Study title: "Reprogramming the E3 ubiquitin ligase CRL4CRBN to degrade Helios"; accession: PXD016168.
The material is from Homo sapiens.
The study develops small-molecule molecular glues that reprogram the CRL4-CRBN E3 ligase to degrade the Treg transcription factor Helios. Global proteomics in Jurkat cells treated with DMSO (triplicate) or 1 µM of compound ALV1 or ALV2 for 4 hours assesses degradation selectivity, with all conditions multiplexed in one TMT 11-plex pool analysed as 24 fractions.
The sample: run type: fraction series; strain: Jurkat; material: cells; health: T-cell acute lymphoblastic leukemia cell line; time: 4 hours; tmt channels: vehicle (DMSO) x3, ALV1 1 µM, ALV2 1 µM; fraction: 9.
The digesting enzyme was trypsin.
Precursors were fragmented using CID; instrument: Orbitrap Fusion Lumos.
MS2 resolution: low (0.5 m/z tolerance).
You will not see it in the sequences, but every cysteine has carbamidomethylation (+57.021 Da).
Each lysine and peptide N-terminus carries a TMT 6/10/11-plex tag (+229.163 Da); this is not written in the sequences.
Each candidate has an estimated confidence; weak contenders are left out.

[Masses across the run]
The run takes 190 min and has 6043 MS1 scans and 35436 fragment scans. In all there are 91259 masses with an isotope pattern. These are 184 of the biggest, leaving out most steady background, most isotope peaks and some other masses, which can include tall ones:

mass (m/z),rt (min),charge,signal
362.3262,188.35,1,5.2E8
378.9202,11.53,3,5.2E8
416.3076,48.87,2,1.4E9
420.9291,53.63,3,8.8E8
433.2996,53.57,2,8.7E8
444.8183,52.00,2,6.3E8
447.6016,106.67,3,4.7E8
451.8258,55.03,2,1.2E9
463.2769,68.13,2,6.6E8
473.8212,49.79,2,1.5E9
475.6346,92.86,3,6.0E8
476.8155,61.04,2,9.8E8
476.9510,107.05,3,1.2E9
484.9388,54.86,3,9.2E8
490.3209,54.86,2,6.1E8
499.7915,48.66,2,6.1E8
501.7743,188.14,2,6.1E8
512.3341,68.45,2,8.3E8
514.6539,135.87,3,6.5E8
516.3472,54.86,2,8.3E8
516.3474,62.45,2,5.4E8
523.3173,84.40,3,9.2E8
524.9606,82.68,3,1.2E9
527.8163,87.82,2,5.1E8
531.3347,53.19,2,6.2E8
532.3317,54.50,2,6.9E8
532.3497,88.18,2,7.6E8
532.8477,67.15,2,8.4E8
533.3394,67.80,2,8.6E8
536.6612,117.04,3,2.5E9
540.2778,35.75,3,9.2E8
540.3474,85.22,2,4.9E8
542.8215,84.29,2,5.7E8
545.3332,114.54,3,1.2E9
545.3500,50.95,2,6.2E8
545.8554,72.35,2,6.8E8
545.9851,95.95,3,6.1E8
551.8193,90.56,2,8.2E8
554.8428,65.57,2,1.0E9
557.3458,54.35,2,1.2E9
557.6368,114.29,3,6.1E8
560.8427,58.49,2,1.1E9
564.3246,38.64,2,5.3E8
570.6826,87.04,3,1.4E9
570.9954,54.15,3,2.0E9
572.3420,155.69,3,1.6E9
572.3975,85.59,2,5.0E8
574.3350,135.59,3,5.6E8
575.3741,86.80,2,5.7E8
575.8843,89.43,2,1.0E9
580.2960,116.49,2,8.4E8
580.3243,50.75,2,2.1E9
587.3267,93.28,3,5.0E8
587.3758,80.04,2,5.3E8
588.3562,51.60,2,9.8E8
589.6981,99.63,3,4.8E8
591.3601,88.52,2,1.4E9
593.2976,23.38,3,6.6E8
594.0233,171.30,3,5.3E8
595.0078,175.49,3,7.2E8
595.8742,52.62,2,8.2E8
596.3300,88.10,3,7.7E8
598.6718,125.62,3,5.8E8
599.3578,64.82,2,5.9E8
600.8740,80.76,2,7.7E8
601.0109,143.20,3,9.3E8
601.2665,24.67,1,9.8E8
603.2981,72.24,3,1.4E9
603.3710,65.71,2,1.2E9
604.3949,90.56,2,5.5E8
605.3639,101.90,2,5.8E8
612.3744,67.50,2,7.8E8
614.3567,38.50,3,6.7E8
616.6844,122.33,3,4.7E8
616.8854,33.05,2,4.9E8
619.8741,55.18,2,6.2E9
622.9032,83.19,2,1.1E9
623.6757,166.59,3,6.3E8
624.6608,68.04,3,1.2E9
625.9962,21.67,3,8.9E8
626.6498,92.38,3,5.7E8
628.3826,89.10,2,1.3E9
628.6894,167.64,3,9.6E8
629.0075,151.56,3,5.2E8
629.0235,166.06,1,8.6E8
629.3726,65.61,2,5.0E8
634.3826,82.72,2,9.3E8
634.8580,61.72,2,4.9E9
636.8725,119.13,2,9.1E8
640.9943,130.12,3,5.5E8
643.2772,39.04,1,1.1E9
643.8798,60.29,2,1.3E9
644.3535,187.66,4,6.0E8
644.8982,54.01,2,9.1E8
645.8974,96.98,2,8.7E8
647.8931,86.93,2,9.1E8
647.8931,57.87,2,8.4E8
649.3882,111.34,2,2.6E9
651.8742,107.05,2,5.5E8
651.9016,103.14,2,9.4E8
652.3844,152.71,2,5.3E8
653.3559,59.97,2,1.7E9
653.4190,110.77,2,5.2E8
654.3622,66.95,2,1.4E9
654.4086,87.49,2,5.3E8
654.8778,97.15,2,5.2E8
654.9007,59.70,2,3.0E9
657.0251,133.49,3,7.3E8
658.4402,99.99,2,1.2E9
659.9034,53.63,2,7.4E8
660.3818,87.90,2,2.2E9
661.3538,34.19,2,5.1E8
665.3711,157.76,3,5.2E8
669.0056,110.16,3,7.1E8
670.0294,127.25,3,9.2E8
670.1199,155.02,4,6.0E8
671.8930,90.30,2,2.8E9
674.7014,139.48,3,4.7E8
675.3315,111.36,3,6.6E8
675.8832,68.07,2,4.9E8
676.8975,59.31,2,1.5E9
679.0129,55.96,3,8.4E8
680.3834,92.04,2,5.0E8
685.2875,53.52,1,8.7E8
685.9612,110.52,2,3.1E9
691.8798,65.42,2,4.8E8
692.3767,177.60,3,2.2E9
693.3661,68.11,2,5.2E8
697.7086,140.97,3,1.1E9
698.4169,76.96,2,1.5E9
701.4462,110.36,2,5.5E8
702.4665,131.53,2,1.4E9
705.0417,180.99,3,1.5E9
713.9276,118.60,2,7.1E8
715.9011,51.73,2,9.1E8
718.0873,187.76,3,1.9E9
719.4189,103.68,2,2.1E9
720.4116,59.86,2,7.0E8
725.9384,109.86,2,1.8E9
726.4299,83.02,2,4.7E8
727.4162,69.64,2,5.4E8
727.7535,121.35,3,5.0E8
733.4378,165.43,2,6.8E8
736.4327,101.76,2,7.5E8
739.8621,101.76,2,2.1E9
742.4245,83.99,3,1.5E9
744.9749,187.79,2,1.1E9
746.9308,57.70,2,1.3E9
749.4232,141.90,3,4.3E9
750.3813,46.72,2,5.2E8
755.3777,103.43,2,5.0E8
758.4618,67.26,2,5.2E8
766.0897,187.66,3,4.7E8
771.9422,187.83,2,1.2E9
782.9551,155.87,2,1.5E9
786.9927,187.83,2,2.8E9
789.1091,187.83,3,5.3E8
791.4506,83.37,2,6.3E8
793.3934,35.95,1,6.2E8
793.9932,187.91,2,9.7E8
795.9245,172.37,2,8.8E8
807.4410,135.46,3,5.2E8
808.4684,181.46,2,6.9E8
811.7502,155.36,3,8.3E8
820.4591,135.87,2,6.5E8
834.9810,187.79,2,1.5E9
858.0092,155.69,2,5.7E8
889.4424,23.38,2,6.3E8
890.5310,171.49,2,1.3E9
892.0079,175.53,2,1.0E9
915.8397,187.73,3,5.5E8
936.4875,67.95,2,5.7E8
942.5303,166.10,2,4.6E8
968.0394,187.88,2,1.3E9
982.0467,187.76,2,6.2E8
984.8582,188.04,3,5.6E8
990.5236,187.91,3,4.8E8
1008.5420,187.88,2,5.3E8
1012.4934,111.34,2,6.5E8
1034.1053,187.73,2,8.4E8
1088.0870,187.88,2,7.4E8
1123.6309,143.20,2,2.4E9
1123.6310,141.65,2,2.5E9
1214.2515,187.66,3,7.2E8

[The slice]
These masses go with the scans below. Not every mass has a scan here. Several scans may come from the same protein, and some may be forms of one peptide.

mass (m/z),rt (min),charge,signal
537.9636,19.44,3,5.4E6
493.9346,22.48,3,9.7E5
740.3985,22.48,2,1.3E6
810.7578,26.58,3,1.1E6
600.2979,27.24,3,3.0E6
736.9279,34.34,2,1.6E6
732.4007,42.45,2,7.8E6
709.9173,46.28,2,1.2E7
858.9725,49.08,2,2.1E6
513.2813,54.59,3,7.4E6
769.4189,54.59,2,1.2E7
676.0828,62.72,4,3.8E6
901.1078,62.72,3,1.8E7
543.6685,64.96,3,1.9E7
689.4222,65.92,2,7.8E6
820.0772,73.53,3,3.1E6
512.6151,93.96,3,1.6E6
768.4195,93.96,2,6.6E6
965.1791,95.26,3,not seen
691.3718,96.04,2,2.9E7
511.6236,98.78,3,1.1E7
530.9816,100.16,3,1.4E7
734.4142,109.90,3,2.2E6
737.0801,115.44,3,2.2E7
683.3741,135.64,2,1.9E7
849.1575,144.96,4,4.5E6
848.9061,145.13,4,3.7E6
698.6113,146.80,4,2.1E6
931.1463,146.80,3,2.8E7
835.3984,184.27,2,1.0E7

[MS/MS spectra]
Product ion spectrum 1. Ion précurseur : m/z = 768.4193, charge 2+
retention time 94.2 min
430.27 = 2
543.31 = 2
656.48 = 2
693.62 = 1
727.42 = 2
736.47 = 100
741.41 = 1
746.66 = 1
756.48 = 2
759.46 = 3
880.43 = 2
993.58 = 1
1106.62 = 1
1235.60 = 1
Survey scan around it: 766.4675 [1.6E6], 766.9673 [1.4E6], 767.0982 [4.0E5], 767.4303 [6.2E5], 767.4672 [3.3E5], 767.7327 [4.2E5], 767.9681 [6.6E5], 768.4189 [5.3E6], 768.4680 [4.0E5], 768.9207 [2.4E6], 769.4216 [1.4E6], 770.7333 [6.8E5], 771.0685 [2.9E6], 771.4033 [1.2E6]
Peak assignments: 759.46 p-18^2+, 656.48 b4, 430.27 b2, 543.31 b3
Leading candidate: AELLSLTQM(ox)ER - 90%
From: Zinc finger protein RFP (TRIM27, P14373)

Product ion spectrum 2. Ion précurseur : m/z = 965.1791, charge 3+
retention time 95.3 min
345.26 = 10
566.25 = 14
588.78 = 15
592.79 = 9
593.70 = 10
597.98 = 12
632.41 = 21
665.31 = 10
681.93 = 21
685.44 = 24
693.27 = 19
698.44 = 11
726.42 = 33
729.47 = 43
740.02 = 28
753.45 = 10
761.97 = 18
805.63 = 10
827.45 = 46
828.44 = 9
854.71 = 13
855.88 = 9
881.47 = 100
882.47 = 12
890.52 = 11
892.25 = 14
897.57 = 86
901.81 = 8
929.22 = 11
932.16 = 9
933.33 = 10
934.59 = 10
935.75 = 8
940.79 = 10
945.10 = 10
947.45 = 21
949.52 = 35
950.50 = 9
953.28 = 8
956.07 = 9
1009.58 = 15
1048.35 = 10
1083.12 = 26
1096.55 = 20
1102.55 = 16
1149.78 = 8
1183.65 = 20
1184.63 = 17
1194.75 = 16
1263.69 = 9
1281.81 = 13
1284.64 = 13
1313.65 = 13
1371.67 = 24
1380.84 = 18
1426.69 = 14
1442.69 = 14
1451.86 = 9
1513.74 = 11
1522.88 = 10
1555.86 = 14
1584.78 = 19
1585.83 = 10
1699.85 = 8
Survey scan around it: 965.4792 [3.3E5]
Peak assignments: 881.47 y8, 897.57 b7, 729.47 b5, 726.42 b13^2+, 1083.12 y22^2+, 685.44 y6, 1371.67 y13, 1183.65 y11, 1096.55 y10, 1380.84 b12, 761.97 b14^2+, 1184.63 y11 isotope, 1194.75 b10, 1009.58 y9, 1442.69 y14, 1281.81 b11, 1284.64 y12, 882.47 y8 isotope, 1513.74 y15, 890.52 b17-18^2+, 1522.88 b14, 805.63 b15^2+, 1451.86 b13, 1263.69 b11-18, 1699.85 y17
Leading candidate: TLLGDPAPSLSVAASTSSQPVSQSHAR - 99%
From: Arf-GAP domain and FG repeat-containing protein 2 (AGFG2, O95081)

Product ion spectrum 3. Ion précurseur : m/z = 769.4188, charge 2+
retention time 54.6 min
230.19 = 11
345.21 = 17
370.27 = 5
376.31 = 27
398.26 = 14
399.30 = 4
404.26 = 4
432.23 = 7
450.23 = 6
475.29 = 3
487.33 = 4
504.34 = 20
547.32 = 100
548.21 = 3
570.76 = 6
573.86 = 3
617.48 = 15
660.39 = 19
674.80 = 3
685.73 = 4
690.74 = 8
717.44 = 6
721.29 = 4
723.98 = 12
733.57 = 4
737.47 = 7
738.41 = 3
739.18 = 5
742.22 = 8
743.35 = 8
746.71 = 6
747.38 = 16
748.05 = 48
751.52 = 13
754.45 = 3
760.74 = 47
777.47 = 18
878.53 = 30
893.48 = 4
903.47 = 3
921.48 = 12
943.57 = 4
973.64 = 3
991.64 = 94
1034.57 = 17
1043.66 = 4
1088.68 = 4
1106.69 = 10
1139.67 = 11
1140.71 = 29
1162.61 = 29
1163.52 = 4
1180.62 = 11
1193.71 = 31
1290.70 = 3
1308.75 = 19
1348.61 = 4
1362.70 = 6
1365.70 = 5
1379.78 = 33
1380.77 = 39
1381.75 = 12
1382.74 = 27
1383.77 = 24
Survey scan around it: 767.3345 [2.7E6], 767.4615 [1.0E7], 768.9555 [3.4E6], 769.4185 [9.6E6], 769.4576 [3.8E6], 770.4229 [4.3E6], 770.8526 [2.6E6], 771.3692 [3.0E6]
Peak assignments: 547.32 b3, 991.64 y6, 760.74 p-18^2+, 1193.71 y8, 878.53 y5, 1162.61 b8, 376.31 y1, 504.34 y2, 660.39 b4, 777.47 y4, 1034.57 b7, 345.21 b1, 617.48 y3, 921.48 b6, 1106.69 y7, 743.35 b5-18, 432.23 b2, 1088.68 y7-18, 404.26 a2, 893.48 a6, 1163.52 b8 isotope, 903.47 b6-18, 548.21 b3 isotope, 973.64 y6-18
Leading candidate: DSDLTCLQK - 99%
From: Deubiquitinase MYSM1 (MYSM1, Q5VVJ2)

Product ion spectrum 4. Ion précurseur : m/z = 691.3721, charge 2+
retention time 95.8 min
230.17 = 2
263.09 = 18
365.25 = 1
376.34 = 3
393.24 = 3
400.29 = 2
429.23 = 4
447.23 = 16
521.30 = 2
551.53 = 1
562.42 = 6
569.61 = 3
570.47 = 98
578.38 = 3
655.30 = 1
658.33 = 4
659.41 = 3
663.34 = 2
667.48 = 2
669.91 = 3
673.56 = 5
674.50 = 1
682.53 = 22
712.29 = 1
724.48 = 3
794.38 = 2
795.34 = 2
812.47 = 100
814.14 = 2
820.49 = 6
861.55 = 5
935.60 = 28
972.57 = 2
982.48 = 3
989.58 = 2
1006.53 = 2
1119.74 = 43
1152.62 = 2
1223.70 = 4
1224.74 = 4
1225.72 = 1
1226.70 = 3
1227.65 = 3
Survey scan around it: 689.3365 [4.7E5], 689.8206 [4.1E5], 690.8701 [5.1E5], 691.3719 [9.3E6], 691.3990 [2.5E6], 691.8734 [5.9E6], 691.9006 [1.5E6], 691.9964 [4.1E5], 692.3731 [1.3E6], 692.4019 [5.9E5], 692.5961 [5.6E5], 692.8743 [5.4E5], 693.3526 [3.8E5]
Peak assignments: 812.47 y8, 570.47 b4, 1119.74 b10, 935.60 b8, 682.53 p-18^2+, 263.09 y2, 447.23 y4, 658.33 y6, 429.23 y4-18, 982.48 y10, 724.48 b6, 400.29 b2, 794.38 y8-18, 667.48 b5
Leading candidate: GIGLPGPNPSPM(ox) - 99%
From: Decreased expression in renal and prostate cancer protein (DERPC, P0CG12)

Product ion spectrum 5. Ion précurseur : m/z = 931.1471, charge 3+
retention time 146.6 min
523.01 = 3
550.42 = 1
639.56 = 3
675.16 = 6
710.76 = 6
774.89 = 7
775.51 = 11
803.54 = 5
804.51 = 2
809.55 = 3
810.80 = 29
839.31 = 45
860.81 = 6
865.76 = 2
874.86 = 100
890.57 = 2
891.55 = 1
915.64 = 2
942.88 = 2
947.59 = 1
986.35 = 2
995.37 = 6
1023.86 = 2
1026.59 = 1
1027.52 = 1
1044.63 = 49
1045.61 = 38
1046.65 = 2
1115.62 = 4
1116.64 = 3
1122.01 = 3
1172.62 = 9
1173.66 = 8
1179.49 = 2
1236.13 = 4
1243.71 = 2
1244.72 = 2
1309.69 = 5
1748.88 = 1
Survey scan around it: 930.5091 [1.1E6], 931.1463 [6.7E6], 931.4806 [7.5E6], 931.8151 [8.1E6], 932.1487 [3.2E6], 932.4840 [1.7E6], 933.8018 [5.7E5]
Peak assignments: 874.86 b15^2+, 1044.63 y10, 839.31 b14^2+, 1045.61 y10 isotope, 810.80 b13^2+, 1172.62 y12, 1173.66 y12 isotope, 774.89 b12^2+, 995.37 b18^2+, 675.16 b10^2+, 803.54 y7, 1115.62 y11, 809.55 b5, 1116.64 y11 isotope, 523.01 y10^2+, 639.56 b9^2+, 804.51 y7 isotope, 1243.71 y13, 890.57 y8, 1023.86 b19^2+, 1244.72 y13 isotope, 891.55 y8 isotope, 947.59 y9, 550.42 y4
Leading candidate: HQNSLPELEAAEAGAPGSGPVDLFR - 99%
From: Leukocyte receptor cluster member 1 (LENG1, Q96BZ8)

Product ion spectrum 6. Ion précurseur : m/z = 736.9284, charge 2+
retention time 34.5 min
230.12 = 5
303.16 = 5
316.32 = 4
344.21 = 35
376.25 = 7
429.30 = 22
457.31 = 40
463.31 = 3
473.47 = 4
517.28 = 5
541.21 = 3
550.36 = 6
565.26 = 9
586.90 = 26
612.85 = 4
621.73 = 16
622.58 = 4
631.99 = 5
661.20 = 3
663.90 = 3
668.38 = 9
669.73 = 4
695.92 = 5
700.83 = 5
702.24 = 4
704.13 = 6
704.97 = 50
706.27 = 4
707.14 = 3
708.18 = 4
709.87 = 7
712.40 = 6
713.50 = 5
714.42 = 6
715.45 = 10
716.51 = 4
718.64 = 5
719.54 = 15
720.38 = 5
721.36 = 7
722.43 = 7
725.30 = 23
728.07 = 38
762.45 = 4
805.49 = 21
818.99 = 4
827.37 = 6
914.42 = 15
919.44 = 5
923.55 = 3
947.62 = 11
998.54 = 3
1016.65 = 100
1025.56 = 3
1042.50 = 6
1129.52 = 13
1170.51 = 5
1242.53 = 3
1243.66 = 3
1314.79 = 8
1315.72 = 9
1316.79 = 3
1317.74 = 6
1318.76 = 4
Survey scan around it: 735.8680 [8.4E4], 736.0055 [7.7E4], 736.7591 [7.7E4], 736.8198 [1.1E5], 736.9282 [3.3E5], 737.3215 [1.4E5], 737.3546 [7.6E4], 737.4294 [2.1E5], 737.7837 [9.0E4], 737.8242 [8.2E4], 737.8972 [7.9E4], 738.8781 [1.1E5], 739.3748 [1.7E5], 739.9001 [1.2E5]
Peak assignments: 1016.65 y8, 457.31 b2, 728.07 p-18^2+, 344.21 b1, 429.30 a2, 805.49 y6, 1129.52 y9, 668.38 b4, 565.26 y9^2+, 376.25 y1, 550.36 y3, 919.44 y7, 316.32 a1, 998.54 y8-18, 923.55 b7, 463.31 y2
Leading candidate: NIPNPSASSK - 99%
From: Putative Polycomb group protein ASXL2 (ASXL2, Q76L83)

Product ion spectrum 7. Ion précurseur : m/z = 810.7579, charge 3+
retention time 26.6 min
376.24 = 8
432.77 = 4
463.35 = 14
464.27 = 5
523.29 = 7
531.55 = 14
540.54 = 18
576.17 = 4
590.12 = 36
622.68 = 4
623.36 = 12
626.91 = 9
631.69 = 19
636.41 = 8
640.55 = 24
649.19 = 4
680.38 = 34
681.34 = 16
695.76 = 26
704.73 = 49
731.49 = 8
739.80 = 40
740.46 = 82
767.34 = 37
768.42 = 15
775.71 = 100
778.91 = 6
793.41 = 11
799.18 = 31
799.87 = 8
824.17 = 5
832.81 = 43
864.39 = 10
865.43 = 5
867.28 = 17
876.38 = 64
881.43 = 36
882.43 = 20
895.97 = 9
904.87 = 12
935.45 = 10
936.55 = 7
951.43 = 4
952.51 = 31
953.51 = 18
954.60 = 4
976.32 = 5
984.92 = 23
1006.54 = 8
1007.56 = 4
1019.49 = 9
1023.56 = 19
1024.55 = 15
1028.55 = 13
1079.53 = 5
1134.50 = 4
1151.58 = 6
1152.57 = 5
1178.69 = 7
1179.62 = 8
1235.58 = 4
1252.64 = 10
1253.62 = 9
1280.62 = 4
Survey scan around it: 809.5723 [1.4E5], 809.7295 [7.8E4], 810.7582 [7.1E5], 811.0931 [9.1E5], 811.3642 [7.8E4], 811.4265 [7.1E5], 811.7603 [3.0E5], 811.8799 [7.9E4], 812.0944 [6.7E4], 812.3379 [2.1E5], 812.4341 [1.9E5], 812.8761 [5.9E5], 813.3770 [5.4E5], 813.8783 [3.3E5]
Peak assignments: 775.71 b14^2+, 876.38 b16^2+, 704.73 b12^2+, 832.81 b15^2+, 739.80 b13^2+, 767.34 y5, 881.43 y6, 590.12 b10^2+, 680.38 y4, 952.51 y7, 640.55 b11^2+, 984.92 b18^2+, 882.43 y6 isotope, 1023.56 y8, 953.51 y7 isotope, 540.54 b9^2+, 681.34 y4 isotope, 1024.55 y8 isotope, 768.42 y5 isotope, 463.35 y2, 623.36 y3, 904.87 b17^2+, 935.45 y7-17, 864.39 y6-17 or b7, 1252.64 y10, 626.91 y10^2+, 1019.49 b19-17^2+ or b19-18^2+, 1253.62 y10 isotope, 636.41 b4, 376.24 y1, 1006.54 y8-17, 936.55 y7-17 isotope, 523.29 b3, 1178.69 b10, 1151.58 y9, 1152.57 y9 isotope, 464.27 y2 isotope, 1079.53 b9, 1007.56 y8-17 isotope, 1134.50 y9-17, 432.77 b7^2+, 1235.58 y10-17, 951.43 b8
Leading candidate: GHVLGNGSQVTQAANSGCSK - 99%
From: Leucine zipper protein 1 (LUZP1, Q86V48)

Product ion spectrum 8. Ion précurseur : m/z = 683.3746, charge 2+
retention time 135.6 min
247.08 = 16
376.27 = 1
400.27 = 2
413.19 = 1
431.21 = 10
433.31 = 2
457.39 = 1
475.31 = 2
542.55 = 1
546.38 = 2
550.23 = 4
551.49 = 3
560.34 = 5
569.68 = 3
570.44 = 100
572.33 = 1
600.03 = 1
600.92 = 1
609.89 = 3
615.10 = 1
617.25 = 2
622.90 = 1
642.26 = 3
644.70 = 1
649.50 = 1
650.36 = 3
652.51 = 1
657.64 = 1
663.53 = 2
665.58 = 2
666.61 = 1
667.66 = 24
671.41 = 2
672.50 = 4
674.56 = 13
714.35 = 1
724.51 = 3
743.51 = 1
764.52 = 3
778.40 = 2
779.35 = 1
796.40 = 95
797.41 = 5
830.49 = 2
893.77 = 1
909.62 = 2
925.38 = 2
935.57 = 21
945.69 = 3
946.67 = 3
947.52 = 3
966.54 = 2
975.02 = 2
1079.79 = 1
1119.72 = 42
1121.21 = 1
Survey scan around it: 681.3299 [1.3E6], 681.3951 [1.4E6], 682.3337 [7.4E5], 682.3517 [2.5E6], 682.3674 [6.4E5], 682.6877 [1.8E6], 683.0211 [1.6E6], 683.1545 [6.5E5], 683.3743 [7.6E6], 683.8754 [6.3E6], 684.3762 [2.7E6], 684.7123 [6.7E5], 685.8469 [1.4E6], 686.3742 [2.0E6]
Against scan 4, the neutral mass is about 16.00 Da lighter. The peaks in common include that scan's b4, b5, b6, b8 and b10. Shifted by that mass: scan 4's y2 to 247.08, y4 to 431.21, y6 to 642.26, y8 to 796.40, y10 to 966.54.
Peak assignments: 570.44 b4, 796.40 y8, 1119.72 b10, 667.66 b5, 935.57 b8, 247.08 y2, 674.56 p-18^2+, 431.21 y4, 797.41 y8 isotope, 724.51 b6, 642.26 y6, 966.54 y10
Leading candidate: GIGLPGPNPSPM - 99%
From: Decreased expression in renal and prostate cancer protein (DERPC, P0CG12)

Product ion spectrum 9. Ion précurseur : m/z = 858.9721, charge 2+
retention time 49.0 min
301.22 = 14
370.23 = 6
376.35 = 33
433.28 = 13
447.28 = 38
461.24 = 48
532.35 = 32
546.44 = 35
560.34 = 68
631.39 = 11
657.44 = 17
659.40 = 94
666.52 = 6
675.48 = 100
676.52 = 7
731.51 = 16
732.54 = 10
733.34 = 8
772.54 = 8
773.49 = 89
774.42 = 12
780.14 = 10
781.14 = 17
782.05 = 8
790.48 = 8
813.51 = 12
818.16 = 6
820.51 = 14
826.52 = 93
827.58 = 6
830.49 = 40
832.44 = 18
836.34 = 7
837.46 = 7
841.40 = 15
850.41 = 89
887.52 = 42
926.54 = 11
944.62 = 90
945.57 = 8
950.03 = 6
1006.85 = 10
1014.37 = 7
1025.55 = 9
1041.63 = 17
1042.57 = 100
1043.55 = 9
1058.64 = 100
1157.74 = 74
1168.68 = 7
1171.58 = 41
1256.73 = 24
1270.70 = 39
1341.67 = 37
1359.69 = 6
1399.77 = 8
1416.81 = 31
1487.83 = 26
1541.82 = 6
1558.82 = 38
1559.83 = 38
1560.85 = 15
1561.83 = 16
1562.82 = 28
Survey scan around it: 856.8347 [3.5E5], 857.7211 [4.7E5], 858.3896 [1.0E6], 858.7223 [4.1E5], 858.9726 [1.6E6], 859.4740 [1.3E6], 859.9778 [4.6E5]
Peak assignments: 1042.57 b8, 675.48 y4, 1058.64 y8, 659.40 b4, 944.62 y7, 850.41 p-18^2+, 773.49 b5, 1157.74 y9, 560.34 b3, 461.24 b2, 887.52 y6, 1171.58 b9, 830.49 b6, 1270.70 b10, 447.28 y2, 1341.67 b11, 546.44 y3, 376.35 y1, 532.35 a3, 1416.81 y11, 1256.73 y10, 657.44 y4-18, 1041.63 y8-17, 301.22 b1, 433.28 a2, 774.42 b5 isotope, 813.51 b6-17, 926.54 y7-18, 631.39 a4, 1043.55 b8 isotope, 1025.55 b8-17, 772.54 y5-18, 1399.77 y11-17, 945.57 y7 isotope, 790.48 y5, 676.52 y4 isotope
Leading candidate: ACVVNGPDEVAK - 99%
From: Isoform 2 of F-box only protein 38 (FBXO38, Q6PIJ6-2)

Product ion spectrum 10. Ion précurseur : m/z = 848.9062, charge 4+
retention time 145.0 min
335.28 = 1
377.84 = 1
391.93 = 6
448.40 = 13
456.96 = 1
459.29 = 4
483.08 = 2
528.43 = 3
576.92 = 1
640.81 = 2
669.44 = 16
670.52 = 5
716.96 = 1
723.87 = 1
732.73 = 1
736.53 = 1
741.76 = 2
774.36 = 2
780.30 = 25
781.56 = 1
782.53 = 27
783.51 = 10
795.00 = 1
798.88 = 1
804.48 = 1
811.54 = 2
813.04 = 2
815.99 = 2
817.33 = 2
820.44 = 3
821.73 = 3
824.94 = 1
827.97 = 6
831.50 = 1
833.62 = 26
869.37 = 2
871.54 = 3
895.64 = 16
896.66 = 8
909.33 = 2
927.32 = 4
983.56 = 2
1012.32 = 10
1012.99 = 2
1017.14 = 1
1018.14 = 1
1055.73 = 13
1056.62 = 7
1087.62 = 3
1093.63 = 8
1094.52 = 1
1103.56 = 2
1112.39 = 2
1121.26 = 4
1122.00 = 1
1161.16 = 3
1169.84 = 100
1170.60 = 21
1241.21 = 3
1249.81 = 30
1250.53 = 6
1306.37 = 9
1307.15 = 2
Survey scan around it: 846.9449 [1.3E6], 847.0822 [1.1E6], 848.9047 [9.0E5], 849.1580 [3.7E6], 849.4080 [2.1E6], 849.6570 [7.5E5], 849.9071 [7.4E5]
Peak assignments: 1169.84 y23^2+, 1249.81 y24^2+, 782.53 b6, 833.62 y24^3+, 780.30 y23^3+, 895.64 b7, 669.44 b5, 1055.73 b8 or y21^2+, 448.40 b7^2+, 1012.32 y20^2+, 783.51 b6 isotope, 1306.37 y25^2+, 896.66 b7 isotope, 670.52 b5 isotope, 459.29 b3, 983.56 y19^2+
Leading candidate: SAAPLIICPMSGIDGFSGHVGNHGHSMETSP - 90%
From: Zinc finger protein RFP (TRIM27, P14373)

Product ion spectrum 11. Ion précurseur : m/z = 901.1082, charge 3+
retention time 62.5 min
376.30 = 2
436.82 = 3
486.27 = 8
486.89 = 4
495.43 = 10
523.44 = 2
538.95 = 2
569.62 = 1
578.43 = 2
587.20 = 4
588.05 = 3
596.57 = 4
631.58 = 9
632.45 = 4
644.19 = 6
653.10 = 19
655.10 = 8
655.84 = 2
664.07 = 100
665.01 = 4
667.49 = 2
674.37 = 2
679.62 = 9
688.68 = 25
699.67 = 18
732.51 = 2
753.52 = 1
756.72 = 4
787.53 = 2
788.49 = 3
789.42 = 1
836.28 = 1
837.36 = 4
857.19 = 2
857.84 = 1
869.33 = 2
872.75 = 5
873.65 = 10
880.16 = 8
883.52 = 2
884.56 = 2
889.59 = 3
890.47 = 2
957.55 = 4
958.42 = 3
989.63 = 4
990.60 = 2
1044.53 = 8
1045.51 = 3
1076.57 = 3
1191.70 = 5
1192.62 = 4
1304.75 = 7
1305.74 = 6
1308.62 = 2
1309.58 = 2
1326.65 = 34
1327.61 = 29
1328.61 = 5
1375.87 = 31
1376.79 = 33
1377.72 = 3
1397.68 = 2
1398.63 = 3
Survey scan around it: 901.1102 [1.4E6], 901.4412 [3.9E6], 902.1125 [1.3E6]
Peak assignments: 664.07 y10^2+, 1326.65 y10, 1376.79 b13 isotope, 1375.87 b13, 1327.61 y10 isotope, 688.68 b13^2+, 653.10 b12^2+, 699.67 y11^2+, 495.43 b9^2+, 679.62 b13-18^2+, 631.58 b5, 1044.53 y7, 1304.75 b12, 1305.74 b12 isotope, 1191.70 b11, 1192.62 b11 isotope, 596.57 b11^2+, 989.63 b9, 632.45 b5 isotope, 1045.51 y7 isotope, 1076.57 b10, 1397.68 y11, 990.60 b9 isotope, 732.51 b6, 376.30 y1
Leading candidate: VSGSATGTVSDLAPGQSGM(ox)DDM(ox)K - 99%
From: Pre-mRNA-splicing factor SYF1 (XAB2, Q9HCS7)

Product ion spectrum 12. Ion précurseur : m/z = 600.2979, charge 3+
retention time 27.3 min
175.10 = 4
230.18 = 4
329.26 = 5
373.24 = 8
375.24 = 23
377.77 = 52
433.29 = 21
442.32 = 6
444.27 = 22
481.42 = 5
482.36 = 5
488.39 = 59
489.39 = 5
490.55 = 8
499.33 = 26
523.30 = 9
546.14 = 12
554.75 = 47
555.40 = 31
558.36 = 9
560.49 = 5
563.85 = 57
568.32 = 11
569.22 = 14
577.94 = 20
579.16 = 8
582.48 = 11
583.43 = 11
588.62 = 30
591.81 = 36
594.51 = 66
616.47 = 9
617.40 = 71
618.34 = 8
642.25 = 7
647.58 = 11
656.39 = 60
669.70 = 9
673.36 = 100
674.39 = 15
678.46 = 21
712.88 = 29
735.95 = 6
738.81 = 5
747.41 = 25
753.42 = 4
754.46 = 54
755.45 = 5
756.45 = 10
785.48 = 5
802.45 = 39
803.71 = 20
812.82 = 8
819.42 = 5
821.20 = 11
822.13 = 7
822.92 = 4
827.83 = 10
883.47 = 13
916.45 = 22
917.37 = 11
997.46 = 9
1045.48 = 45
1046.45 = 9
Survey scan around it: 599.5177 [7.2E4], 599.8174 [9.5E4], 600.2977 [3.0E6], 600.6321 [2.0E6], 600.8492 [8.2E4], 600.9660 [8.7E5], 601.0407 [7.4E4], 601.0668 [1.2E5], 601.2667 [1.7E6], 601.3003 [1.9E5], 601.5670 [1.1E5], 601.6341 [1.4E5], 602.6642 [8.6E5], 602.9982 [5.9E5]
Peak assignments: 594.51 p-18^3+, 563.85 b8-18^2+, 754.46 y6, 377.77 y6^2+, 1045.48 b7, 802.45 b5, 499.33 y8^2+, 375.24 y3-18, 916.45 b6, 433.29 y7-18^2+, 883.47 y7, 583.43 y10-18^2+, 917.37 b6 isotope, 616.47 b3, 523.30 b7^2+, 1046.45 b7 isotope, 997.46 y8, 812.82 b12^2+, 442.32 y7^2+, 735.95 y12^2+, 329.26 b1, 755.45 y6 isotope, 785.48 b5-17, 175.10 y1
Leading candidate: VRMADNEVM(ox)DAFR - 35%; or other - 65%
From: Transcriptional adapter 3 (TADA3, O75528), if the peptide is right

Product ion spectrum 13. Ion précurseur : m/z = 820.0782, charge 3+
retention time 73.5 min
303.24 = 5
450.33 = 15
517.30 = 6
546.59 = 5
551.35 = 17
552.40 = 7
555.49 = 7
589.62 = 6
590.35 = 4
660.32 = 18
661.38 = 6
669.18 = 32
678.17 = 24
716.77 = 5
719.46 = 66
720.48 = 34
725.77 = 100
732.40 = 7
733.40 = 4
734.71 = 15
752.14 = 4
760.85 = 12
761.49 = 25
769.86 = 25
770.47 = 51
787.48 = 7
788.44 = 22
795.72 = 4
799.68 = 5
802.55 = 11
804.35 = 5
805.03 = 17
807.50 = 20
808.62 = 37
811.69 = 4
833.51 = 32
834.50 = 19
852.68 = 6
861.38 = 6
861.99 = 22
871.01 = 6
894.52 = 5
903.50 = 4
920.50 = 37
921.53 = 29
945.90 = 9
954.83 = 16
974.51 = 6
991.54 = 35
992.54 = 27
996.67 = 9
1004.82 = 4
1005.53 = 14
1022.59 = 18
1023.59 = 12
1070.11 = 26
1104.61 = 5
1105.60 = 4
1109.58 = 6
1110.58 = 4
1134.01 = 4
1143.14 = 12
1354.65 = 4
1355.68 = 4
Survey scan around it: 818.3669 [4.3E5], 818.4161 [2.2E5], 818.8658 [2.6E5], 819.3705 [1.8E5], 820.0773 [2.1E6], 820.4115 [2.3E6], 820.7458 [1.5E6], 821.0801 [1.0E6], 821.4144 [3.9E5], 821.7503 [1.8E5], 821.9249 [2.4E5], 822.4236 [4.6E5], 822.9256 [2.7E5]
Peak assignments: 725.77 b14-18^2+, 719.46 y6, 920.50 y8, 991.54 y9, 720.48 y6 isotope, 669.18 b13-18^2+, 833.51 y7, 992.54 y9 isotope, 769.86 b15^2+, 678.17 b13^2+, 807.50 b7, 834.50 y7 isotope, 1022.59 b9 or y20^2+, 660.32 b6, 551.35 y4, 954.83 b19^2+, 450.33 y3, 734.71 b14^2+, 760.85 b15-18^2+, 552.40 y4 isotope, 661.38 b6 isotope, 1109.58 b10, 974.51 y9-17, 894.52 b8, 1104.61 y10, 303.24 y2, 1105.60 y10 isotope, 1110.58 b10 isotope, 1355.68 b13 isotope, 1354.65 b13, 903.50 y8-17
Leading candidate: GAGSSAFSQSSGTLASNPATFQR - 99%
From: Decreased expression in renal and prostate cancer protein (DERPC, P0CG12)

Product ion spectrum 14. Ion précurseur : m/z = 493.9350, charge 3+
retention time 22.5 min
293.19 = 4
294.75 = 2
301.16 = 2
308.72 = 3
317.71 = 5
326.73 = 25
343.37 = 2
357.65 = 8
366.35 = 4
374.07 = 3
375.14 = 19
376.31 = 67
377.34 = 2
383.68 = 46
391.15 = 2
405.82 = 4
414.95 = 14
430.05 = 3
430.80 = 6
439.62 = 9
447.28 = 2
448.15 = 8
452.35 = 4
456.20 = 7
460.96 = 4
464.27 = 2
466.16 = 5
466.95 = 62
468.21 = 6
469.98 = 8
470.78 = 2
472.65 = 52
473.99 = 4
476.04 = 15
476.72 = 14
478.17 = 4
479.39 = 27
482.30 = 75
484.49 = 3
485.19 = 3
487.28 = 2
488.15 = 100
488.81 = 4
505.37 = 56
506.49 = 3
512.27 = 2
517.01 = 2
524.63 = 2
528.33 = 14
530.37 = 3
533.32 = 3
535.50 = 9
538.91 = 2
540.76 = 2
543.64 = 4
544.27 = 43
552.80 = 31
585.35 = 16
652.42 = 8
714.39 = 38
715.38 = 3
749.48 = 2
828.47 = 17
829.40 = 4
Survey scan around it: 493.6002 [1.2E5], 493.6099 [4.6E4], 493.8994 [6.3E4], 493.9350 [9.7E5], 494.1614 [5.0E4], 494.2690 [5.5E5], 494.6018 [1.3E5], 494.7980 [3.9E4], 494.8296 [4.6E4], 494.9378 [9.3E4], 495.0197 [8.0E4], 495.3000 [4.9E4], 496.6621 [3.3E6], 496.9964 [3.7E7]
Peak assignments: 376.31 y1, 505.37 y2, 383.68 y4^2+, 714.39 b5, 552.80 b8^2+, 479.39 b7-18^2+, 326.73 y3^2+, 828.47 b6, 585.35 b4, 528.33 b3, 414.95 b6^2+, 476.72 y6^2+, 652.42 y3, 829.40 b6 isotope, 715.38 b5 isotope, 533.32 y7^2+, 506.49 y2 isotope, 377.34 y1 isotope, 487.28 y2-18, 301.16 b1
Leading candidate: ANLGENM(ox)EK - 99%
From: Cytoskeleton-associated protein 2 (CKAP2, Q8WWK9)

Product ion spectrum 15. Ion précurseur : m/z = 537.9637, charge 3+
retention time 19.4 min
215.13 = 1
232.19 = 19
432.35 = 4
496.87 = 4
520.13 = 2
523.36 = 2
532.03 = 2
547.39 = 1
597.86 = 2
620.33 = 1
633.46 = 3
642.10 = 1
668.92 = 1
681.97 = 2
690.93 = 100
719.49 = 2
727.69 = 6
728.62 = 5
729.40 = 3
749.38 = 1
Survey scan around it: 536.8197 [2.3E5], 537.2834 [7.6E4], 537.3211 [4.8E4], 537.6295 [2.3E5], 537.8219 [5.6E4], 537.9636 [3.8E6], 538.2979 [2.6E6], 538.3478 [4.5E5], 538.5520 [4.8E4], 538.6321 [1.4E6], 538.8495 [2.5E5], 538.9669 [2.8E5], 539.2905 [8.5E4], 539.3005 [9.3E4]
Peak assignments: 690.93 b8^2+, 232.19 y2, 496.87 b4^2+, 432.35 b3^2+, 633.46 b7^2+, 597.86 b6^2+, 719.49 b9^2+, 532.03 p-18^3+, 620.33 y6, 749.38 y7
Leading candidate: KFEETTADGR - 99%
From: Fatty acid-binding protein 5 (FABP5, Q01469)

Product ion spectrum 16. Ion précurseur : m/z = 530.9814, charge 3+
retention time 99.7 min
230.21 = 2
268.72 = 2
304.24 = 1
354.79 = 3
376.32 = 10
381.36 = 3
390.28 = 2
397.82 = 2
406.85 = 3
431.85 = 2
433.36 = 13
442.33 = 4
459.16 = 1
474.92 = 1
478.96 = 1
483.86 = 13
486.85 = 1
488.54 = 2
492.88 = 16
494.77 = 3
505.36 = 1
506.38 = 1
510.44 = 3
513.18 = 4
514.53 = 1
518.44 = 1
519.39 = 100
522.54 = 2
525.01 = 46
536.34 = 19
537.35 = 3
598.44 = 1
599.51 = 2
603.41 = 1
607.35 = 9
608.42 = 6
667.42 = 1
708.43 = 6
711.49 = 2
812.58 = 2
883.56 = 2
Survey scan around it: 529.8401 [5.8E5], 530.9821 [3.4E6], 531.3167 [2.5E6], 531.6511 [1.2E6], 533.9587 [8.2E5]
Peak assignments: 519.39 b9-18^2+, 525.01 p-18^3+, 536.34 y2, 492.88 b8^2+, 483.86 b8-18^2+, 433.36 b7-18^2+, 376.32 y1, 607.35 y3, 708.43 y4, 442.33 b7^2+, 381.36 y5-18^2+, 354.79 y4^2+, 406.85 b6^2+, 537.35 y2 isotope, 397.82 b6-18^2+, 711.49 b5, 599.51 b10-18^2+, 431.85 y6-18^2+, 812.58 b6, 883.56 b7
Leading candidate: LPSALTATACK - 99%
From: La-related protein 4B (LARP4B, Q92615)

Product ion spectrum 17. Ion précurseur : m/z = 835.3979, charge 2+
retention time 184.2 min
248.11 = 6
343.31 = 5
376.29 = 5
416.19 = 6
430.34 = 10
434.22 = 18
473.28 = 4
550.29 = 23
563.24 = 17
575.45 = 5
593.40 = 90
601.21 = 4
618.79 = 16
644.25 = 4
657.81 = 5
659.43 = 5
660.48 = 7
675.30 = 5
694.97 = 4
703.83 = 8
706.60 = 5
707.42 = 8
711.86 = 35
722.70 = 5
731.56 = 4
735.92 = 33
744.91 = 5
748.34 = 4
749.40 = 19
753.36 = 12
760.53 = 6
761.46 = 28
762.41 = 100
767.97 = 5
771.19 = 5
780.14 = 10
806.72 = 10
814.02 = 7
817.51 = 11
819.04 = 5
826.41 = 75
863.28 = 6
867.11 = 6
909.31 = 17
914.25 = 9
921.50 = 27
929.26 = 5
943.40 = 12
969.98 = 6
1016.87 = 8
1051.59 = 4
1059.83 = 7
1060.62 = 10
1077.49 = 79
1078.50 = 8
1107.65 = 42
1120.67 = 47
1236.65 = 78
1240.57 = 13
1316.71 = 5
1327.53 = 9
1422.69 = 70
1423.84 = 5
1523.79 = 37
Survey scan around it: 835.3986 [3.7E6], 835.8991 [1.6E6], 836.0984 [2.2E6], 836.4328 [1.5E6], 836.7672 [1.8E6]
Peak assignments: 593.40 b3, 1077.49 y8, 1236.65 b8, 826.41 p-18^2+, 1422.69 b9, 1107.65 b7, 1523.79 b10, 761.46 b5, 921.50 b6, 749.40 y5, 434.22 y3, 909.31 y6, 563.24 y4, 1240.57 y9, 430.34 b2, 1327.53 y10, 1078.50 y8 isotope, 416.19 y3-18, 248.11 y2, 343.31 b1, 575.45 b3-18, 1423.84 b9 isotope
Leading candidate: LSYPACWEWTQ - 99%
From: RNA/RNP complex-1-interacting phosphatase (DUSP11, O75319)

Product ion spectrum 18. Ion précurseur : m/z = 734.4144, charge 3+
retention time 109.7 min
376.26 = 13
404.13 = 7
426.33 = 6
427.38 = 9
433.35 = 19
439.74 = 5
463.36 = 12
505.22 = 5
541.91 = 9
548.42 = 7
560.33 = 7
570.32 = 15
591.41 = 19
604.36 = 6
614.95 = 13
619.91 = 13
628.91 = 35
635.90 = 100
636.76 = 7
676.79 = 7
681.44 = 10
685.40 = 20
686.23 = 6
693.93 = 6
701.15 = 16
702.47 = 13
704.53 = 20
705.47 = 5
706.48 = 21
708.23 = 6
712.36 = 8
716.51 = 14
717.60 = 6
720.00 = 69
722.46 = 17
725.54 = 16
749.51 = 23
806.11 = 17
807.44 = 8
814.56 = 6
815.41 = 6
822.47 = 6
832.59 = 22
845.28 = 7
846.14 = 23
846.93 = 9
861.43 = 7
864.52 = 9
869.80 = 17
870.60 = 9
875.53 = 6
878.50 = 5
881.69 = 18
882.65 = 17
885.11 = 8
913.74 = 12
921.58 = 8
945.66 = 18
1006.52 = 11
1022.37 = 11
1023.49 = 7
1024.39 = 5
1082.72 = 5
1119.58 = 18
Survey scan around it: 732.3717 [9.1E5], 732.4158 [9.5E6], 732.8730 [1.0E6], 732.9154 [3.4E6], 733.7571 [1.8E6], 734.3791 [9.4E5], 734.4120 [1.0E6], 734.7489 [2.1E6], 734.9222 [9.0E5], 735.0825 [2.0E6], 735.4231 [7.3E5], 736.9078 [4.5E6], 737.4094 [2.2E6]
Peak assignments: 628.91 b9^2+, 749.51 b11^2+, 832.59 y5, 704.53 y4, 685.40 b10^2+, 591.41 y3, 1119.58 b8, 945.66 y6, 806.11 b12^2+, 376.26 y1, 619.91 b9-18^2+, 463.36 y2, 913.74 b14^2+, 1006.52 b7, 541.91 y7^2+, 807.44 b5, 560.33 b8^2+, 814.56 y5-18, 878.50 b6, 705.47 y4 isotope, 1082.72 y7
Leading candidate: AFCQAAQLHLQLQSK - 99%
From: Alpha-soluble NSF attachment protein (NAPA, P54920)

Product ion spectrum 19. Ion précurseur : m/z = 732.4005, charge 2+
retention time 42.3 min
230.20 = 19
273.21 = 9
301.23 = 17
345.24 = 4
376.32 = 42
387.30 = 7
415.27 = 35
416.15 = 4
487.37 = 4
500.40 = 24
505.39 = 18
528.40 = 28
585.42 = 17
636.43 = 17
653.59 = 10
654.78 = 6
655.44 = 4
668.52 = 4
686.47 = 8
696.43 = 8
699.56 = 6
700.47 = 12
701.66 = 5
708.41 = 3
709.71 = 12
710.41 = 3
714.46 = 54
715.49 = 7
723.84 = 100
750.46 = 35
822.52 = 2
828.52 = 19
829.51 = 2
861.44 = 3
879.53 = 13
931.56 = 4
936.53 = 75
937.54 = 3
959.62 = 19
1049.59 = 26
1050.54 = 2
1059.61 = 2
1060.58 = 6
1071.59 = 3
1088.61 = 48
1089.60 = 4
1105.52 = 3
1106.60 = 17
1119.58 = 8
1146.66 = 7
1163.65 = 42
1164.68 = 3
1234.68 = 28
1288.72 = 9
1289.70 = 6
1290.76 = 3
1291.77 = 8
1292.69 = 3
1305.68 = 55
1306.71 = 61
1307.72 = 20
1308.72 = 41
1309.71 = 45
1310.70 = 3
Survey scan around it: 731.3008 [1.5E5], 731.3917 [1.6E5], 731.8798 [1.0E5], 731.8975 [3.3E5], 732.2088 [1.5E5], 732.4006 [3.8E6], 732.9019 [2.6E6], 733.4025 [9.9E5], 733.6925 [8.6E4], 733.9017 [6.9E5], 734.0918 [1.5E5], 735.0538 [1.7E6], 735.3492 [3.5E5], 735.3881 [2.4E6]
Relative to scan 14, the neutral mass is about 16.00 Da lighter. Shared peaks include that scan's b1, b3, b4, b5, b6, y1 and y2. Moved by the same mass: that scan's y3 to 636.43.
Peak assignments: 723.84 p-18^2+, 936.53 y6, 714.46 b5, 1088.61 b8, 1163.65 y8, 376.32 y1, 415.27 b2, 750.46 y4, 528.40 b3, 1049.59 y7, 500.40 a3, 828.52 b6, 959.62 b7, 505.39 y2, 636.43 y3, 585.42 b4, 301.23 b1, 879.53 y5, 273.21 a1, 696.43 b5-18, 686.47 a5, 715.49 b5 isotope, 387.30 a2, 1146.66 y8-17, 1060.58 a8, 931.56 a7, 1089.60 b8 isotope, 487.37 y2-18, 416.15 b2 isotope, 937.54 y6 isotope, 1164.68 y8 isotope, 861.44 y5-18, 1071.59 b8-17, 1050.54 y7 isotope, 829.51 b6 isotope
Leading candidate: ANLGENMEK - 99%
From: Cytoskeleton-associated protein 2 (CKAP2, Q8WWK9)

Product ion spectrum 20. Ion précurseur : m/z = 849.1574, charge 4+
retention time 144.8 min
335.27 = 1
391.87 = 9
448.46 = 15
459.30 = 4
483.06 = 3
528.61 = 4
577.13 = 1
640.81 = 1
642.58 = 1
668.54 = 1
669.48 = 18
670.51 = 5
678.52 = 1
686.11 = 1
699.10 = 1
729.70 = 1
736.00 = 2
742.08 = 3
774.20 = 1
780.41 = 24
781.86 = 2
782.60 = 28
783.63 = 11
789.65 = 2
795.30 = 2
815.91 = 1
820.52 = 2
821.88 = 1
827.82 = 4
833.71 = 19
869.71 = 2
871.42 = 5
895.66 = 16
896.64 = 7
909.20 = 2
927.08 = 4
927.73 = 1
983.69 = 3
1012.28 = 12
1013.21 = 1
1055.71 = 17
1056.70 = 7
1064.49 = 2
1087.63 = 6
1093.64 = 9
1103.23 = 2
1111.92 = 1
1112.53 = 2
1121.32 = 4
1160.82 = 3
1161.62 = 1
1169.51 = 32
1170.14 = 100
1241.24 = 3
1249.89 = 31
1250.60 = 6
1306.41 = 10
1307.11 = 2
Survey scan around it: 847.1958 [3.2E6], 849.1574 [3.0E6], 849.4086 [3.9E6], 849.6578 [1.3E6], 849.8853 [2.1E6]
Peak assignments: 1169.51 y23^2+, 1249.89 y24^2+, 782.60 b6, 780.41 y23^3+, 833.71 y24^3+, 669.48 b5, 1055.71 b8 or y21^2+, 895.66 b7, 448.46 b7^2+, 1012.28 y20^2+, 783.63 b6 isotope, 1306.41 y25^2+, 1093.64 b30^3+, 391.87 b6^2+, 896.64 b7 isotope, 871.42 y25^3+, 670.51 b5 isotope, 459.30 b3, 927.08 y18^2+, 983.69 y19^2+, 869.71 y17^2+
Leading candidate: SAAPLIICPMSGIDGFSGHVGNHGHSMETSP via the M+1 peak - 90%
From: Zinc finger protein RFP (TRIM27, P14373)

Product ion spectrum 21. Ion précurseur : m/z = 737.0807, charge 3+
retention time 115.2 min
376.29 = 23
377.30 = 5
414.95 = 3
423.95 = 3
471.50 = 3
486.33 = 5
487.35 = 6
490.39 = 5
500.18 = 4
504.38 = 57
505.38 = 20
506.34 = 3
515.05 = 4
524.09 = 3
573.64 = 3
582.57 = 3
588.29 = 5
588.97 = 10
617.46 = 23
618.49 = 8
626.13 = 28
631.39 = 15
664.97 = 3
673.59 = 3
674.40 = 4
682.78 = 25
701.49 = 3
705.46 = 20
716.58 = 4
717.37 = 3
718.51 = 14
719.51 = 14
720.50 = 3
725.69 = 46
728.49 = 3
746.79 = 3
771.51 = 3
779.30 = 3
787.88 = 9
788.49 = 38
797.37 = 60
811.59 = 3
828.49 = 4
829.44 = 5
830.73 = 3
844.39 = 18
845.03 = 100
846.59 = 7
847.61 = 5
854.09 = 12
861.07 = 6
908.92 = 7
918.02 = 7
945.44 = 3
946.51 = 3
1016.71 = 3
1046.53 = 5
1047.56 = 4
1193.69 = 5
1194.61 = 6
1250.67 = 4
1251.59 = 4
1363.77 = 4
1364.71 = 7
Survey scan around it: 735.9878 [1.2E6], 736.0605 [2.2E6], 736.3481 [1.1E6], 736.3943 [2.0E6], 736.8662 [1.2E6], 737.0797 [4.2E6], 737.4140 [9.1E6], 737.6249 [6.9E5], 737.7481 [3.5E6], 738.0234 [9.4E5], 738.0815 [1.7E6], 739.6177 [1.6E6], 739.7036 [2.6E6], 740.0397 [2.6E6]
Peak assignments: 797.37 b13^2+, 504.38 y2, 626.13 b10^2+, 682.78 b11^2+, 376.29 y1, 617.46 y3, 505.38 y2 isotope, 844.39 b14-18^2+, 718.51 y4, 787.88 b13-18^2+, 618.49 y3 isotope, 846.59 y5, 487.35 y2-17, 377.30 y1 isotope, 1046.53 b8, 1193.69 b9, 486.33 y2-18, 1047.56 b8 isotope, 1363.77 b11, 1250.67 b10, 582.57 y8^2+, 1016.71 y7, 701.49 y4-17, 945.44 b7, 771.51 b5
Leading candidate: VAQENSSTFGLQTLQK - 99%
From: Probable JmjC domain-containing histone demethylation protein 2C (JMJD1C, Q15652)

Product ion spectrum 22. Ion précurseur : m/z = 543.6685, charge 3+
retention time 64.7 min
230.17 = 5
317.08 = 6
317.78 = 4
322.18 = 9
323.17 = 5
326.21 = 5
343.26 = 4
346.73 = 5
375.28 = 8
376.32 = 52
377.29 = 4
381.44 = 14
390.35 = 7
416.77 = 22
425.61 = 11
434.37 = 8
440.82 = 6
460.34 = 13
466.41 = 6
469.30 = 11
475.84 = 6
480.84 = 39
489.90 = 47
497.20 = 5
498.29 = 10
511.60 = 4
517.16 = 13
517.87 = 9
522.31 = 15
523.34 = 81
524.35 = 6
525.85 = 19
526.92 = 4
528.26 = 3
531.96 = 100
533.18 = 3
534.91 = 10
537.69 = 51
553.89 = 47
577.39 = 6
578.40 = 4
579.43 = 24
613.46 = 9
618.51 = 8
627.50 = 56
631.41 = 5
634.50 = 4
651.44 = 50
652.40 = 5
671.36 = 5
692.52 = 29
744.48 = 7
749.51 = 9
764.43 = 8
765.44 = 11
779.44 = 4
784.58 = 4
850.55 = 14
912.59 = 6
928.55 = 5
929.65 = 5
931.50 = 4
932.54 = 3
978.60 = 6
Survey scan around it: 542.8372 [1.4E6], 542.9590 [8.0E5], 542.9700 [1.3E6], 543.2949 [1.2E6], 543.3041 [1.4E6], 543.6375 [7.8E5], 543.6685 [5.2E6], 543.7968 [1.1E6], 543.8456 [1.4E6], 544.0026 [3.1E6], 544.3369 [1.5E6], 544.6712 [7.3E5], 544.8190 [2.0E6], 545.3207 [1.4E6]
Peak assignments: 523.34 y2, 627.50 b9^2+, 376.32 y1, 537.69 p-18^3+, 651.44 y3, 553.89 b8^2+, 489.90 b7^2+, 480.84 b7-18^2+, 692.52 b4, 579.43 b3, 416.77 b6-18^2+, 525.85 y7^2+, 850.55 b6, 460.34 y6-18^2+, 425.61 b6^2+, 469.30 y6^2+, 749.51 b5, 375.28 b5^2+, 978.60 b7, 466.41 b2, 524.35 y2 isotope, 440.82 y5^2+, 326.21 y3^2+, 346.73 b4^2+, 652.40 y3 isotope, 779.44 y4, 377.29 y1 isotope
Leading candidate: HVILGTQQFK - 99%
From: Eukaryotic translation initiation factor 3 subunit D (EIF3D, O15371)

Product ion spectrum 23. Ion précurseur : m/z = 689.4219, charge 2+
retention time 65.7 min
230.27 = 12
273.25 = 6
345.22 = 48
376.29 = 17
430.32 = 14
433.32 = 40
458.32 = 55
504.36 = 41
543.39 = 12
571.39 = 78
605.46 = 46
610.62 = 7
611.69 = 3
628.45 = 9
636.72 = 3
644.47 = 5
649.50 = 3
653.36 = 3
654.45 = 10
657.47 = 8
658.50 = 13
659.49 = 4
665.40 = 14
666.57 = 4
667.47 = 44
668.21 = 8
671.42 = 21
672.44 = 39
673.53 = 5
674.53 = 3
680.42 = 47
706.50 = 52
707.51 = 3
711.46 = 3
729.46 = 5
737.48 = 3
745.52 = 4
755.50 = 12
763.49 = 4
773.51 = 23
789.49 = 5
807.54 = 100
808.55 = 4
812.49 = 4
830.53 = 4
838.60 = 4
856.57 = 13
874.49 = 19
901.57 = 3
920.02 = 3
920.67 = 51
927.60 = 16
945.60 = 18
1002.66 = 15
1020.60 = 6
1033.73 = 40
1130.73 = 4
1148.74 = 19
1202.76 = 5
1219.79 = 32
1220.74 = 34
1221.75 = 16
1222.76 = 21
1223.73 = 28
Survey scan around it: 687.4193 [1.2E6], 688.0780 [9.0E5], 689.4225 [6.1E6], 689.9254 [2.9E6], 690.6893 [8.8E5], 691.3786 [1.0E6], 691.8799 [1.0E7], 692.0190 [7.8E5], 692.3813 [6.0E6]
Peak assignments: 807.54 y6, 571.39 b3, 458.32 b2, 706.50 y5, 920.67 y7, 345.22 b1, 680.42 p-18^2+, 605.46 y4, 504.36 y3, 1033.73 y8, 433.32 y2, 672.44 b4, 773.51 b5, 874.49 b6, 945.60 b7, 376.29 y1, 927.60 b7-18, 1002.66 b8, 430.32 a2, 856.57 b6-18, 755.50 b5-18, 543.39 a3, 654.45 b4-18, 673.53 b4 isotope, 644.47 a4, 789.49 y6-18, 808.55 y6 isotope, 745.52 a5, 707.51 y5 isotope
Leading candidate: DLLTTTAGK - 99%
From: Probable JmjC domain-containing histone demethylation protein 2C (JMJD1C, Q15652)

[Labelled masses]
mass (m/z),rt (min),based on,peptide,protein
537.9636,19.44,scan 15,KFEETTADGR,FABP5
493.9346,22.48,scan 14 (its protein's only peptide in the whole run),ANLGENM(ox)EK,CKAP2 (rests on one peptide)
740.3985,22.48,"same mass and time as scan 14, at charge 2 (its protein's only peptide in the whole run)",ANLGENM(ox)EK,CKAP2 (rests on one peptide)
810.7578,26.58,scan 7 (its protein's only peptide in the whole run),GHVLGNGSQVTQAANSGCSK,LUZP1 (rests on one peptide)
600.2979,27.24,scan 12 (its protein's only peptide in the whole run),VRMADNEVM(ox)DAFR (only a guess),"TADA3, if the peptide is right (rests on one peptide)"
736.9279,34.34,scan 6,NIPNPSASSK,ASXL2
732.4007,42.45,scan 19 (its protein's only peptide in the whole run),ANLGENMEK,CKAP2 (rests on one peptide)
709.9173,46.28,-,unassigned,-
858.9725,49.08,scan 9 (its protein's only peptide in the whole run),ACVVNGPDEVAK,FBXO38 (rests on one peptide)
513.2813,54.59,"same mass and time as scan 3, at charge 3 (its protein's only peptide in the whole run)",DSDLTCLQK,MYSM1 (rests on one peptide)
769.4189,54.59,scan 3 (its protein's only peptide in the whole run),DSDLTCLQK,MYSM1 (rests on one peptide)
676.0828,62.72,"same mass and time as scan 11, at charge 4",VSGSATGTVSDLAPGQSGM(ox)DDM(ox)K,XAB2
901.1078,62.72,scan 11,VSGSATGTVSDLAPGQSGM(ox)DDM(ox)K,XAB2
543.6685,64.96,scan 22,HVILGTQQFK,EIF3D
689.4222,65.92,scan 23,DLLTTTAGK,JMJD1C
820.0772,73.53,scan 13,GAGSSAFSQSSGTLASNPATFQR,DERPC
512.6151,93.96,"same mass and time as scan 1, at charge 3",AELLSLTQM(ox)ER,TRIM27
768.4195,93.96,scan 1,AELLSLTQM(ox)ER,TRIM27
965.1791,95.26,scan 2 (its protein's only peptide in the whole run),TLLGDPAPSLSVAASTSSQPVSQSHAR,AGFG2 (rests on one peptide)
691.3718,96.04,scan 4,GIGLPGPNPSPM(ox),DERPC
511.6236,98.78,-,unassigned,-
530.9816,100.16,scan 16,LPSALTATACK,LARP4B
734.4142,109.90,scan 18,AFCQAAQLHLQLQSK,NAPA
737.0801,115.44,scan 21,VAQENSSTFGLQTLQK,JMJD1C
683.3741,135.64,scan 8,GIGLPGPNPSPM,DERPC
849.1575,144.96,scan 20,SAAPLIICPMSGIDGFSGHVGNHGHSMETSP via the M+1 peak,TRIM27
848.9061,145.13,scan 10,SAAPLIICPMSGIDGFSGHVGNHGHSMETSP,TRIM27
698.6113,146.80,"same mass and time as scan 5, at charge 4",HQNSLPELEAAEAGAPGSGPVDLFR,LENG1
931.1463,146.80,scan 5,HQNSLPELEAAEAGAPGSGPVDLFR,LENG1
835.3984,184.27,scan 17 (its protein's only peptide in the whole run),LSYPACWEWTQ,DUSP11 (rests on one peptide)

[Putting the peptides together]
- Scans 1, 10 and 20: 2 peptides of Zinc finger protein RFP (TRIM27, P14373). These scans cover residues 169-179 and 483-513 of its 513 residues.
- Scans 4, 8 and 13: 2 peptides of Decreased expression in renal and prostate cancer protein (DERPC, P0CG12). These scans cover residues 323-334 and 365-387 of its 524 residues.
- Scans 21 and 23: 2 peptides of Probable JmjC domain-containing histone demethylation protein 2C (JMJD1C, Q15652). These scans cover residues 521-536 and 2068-2076 of its 2540 residues.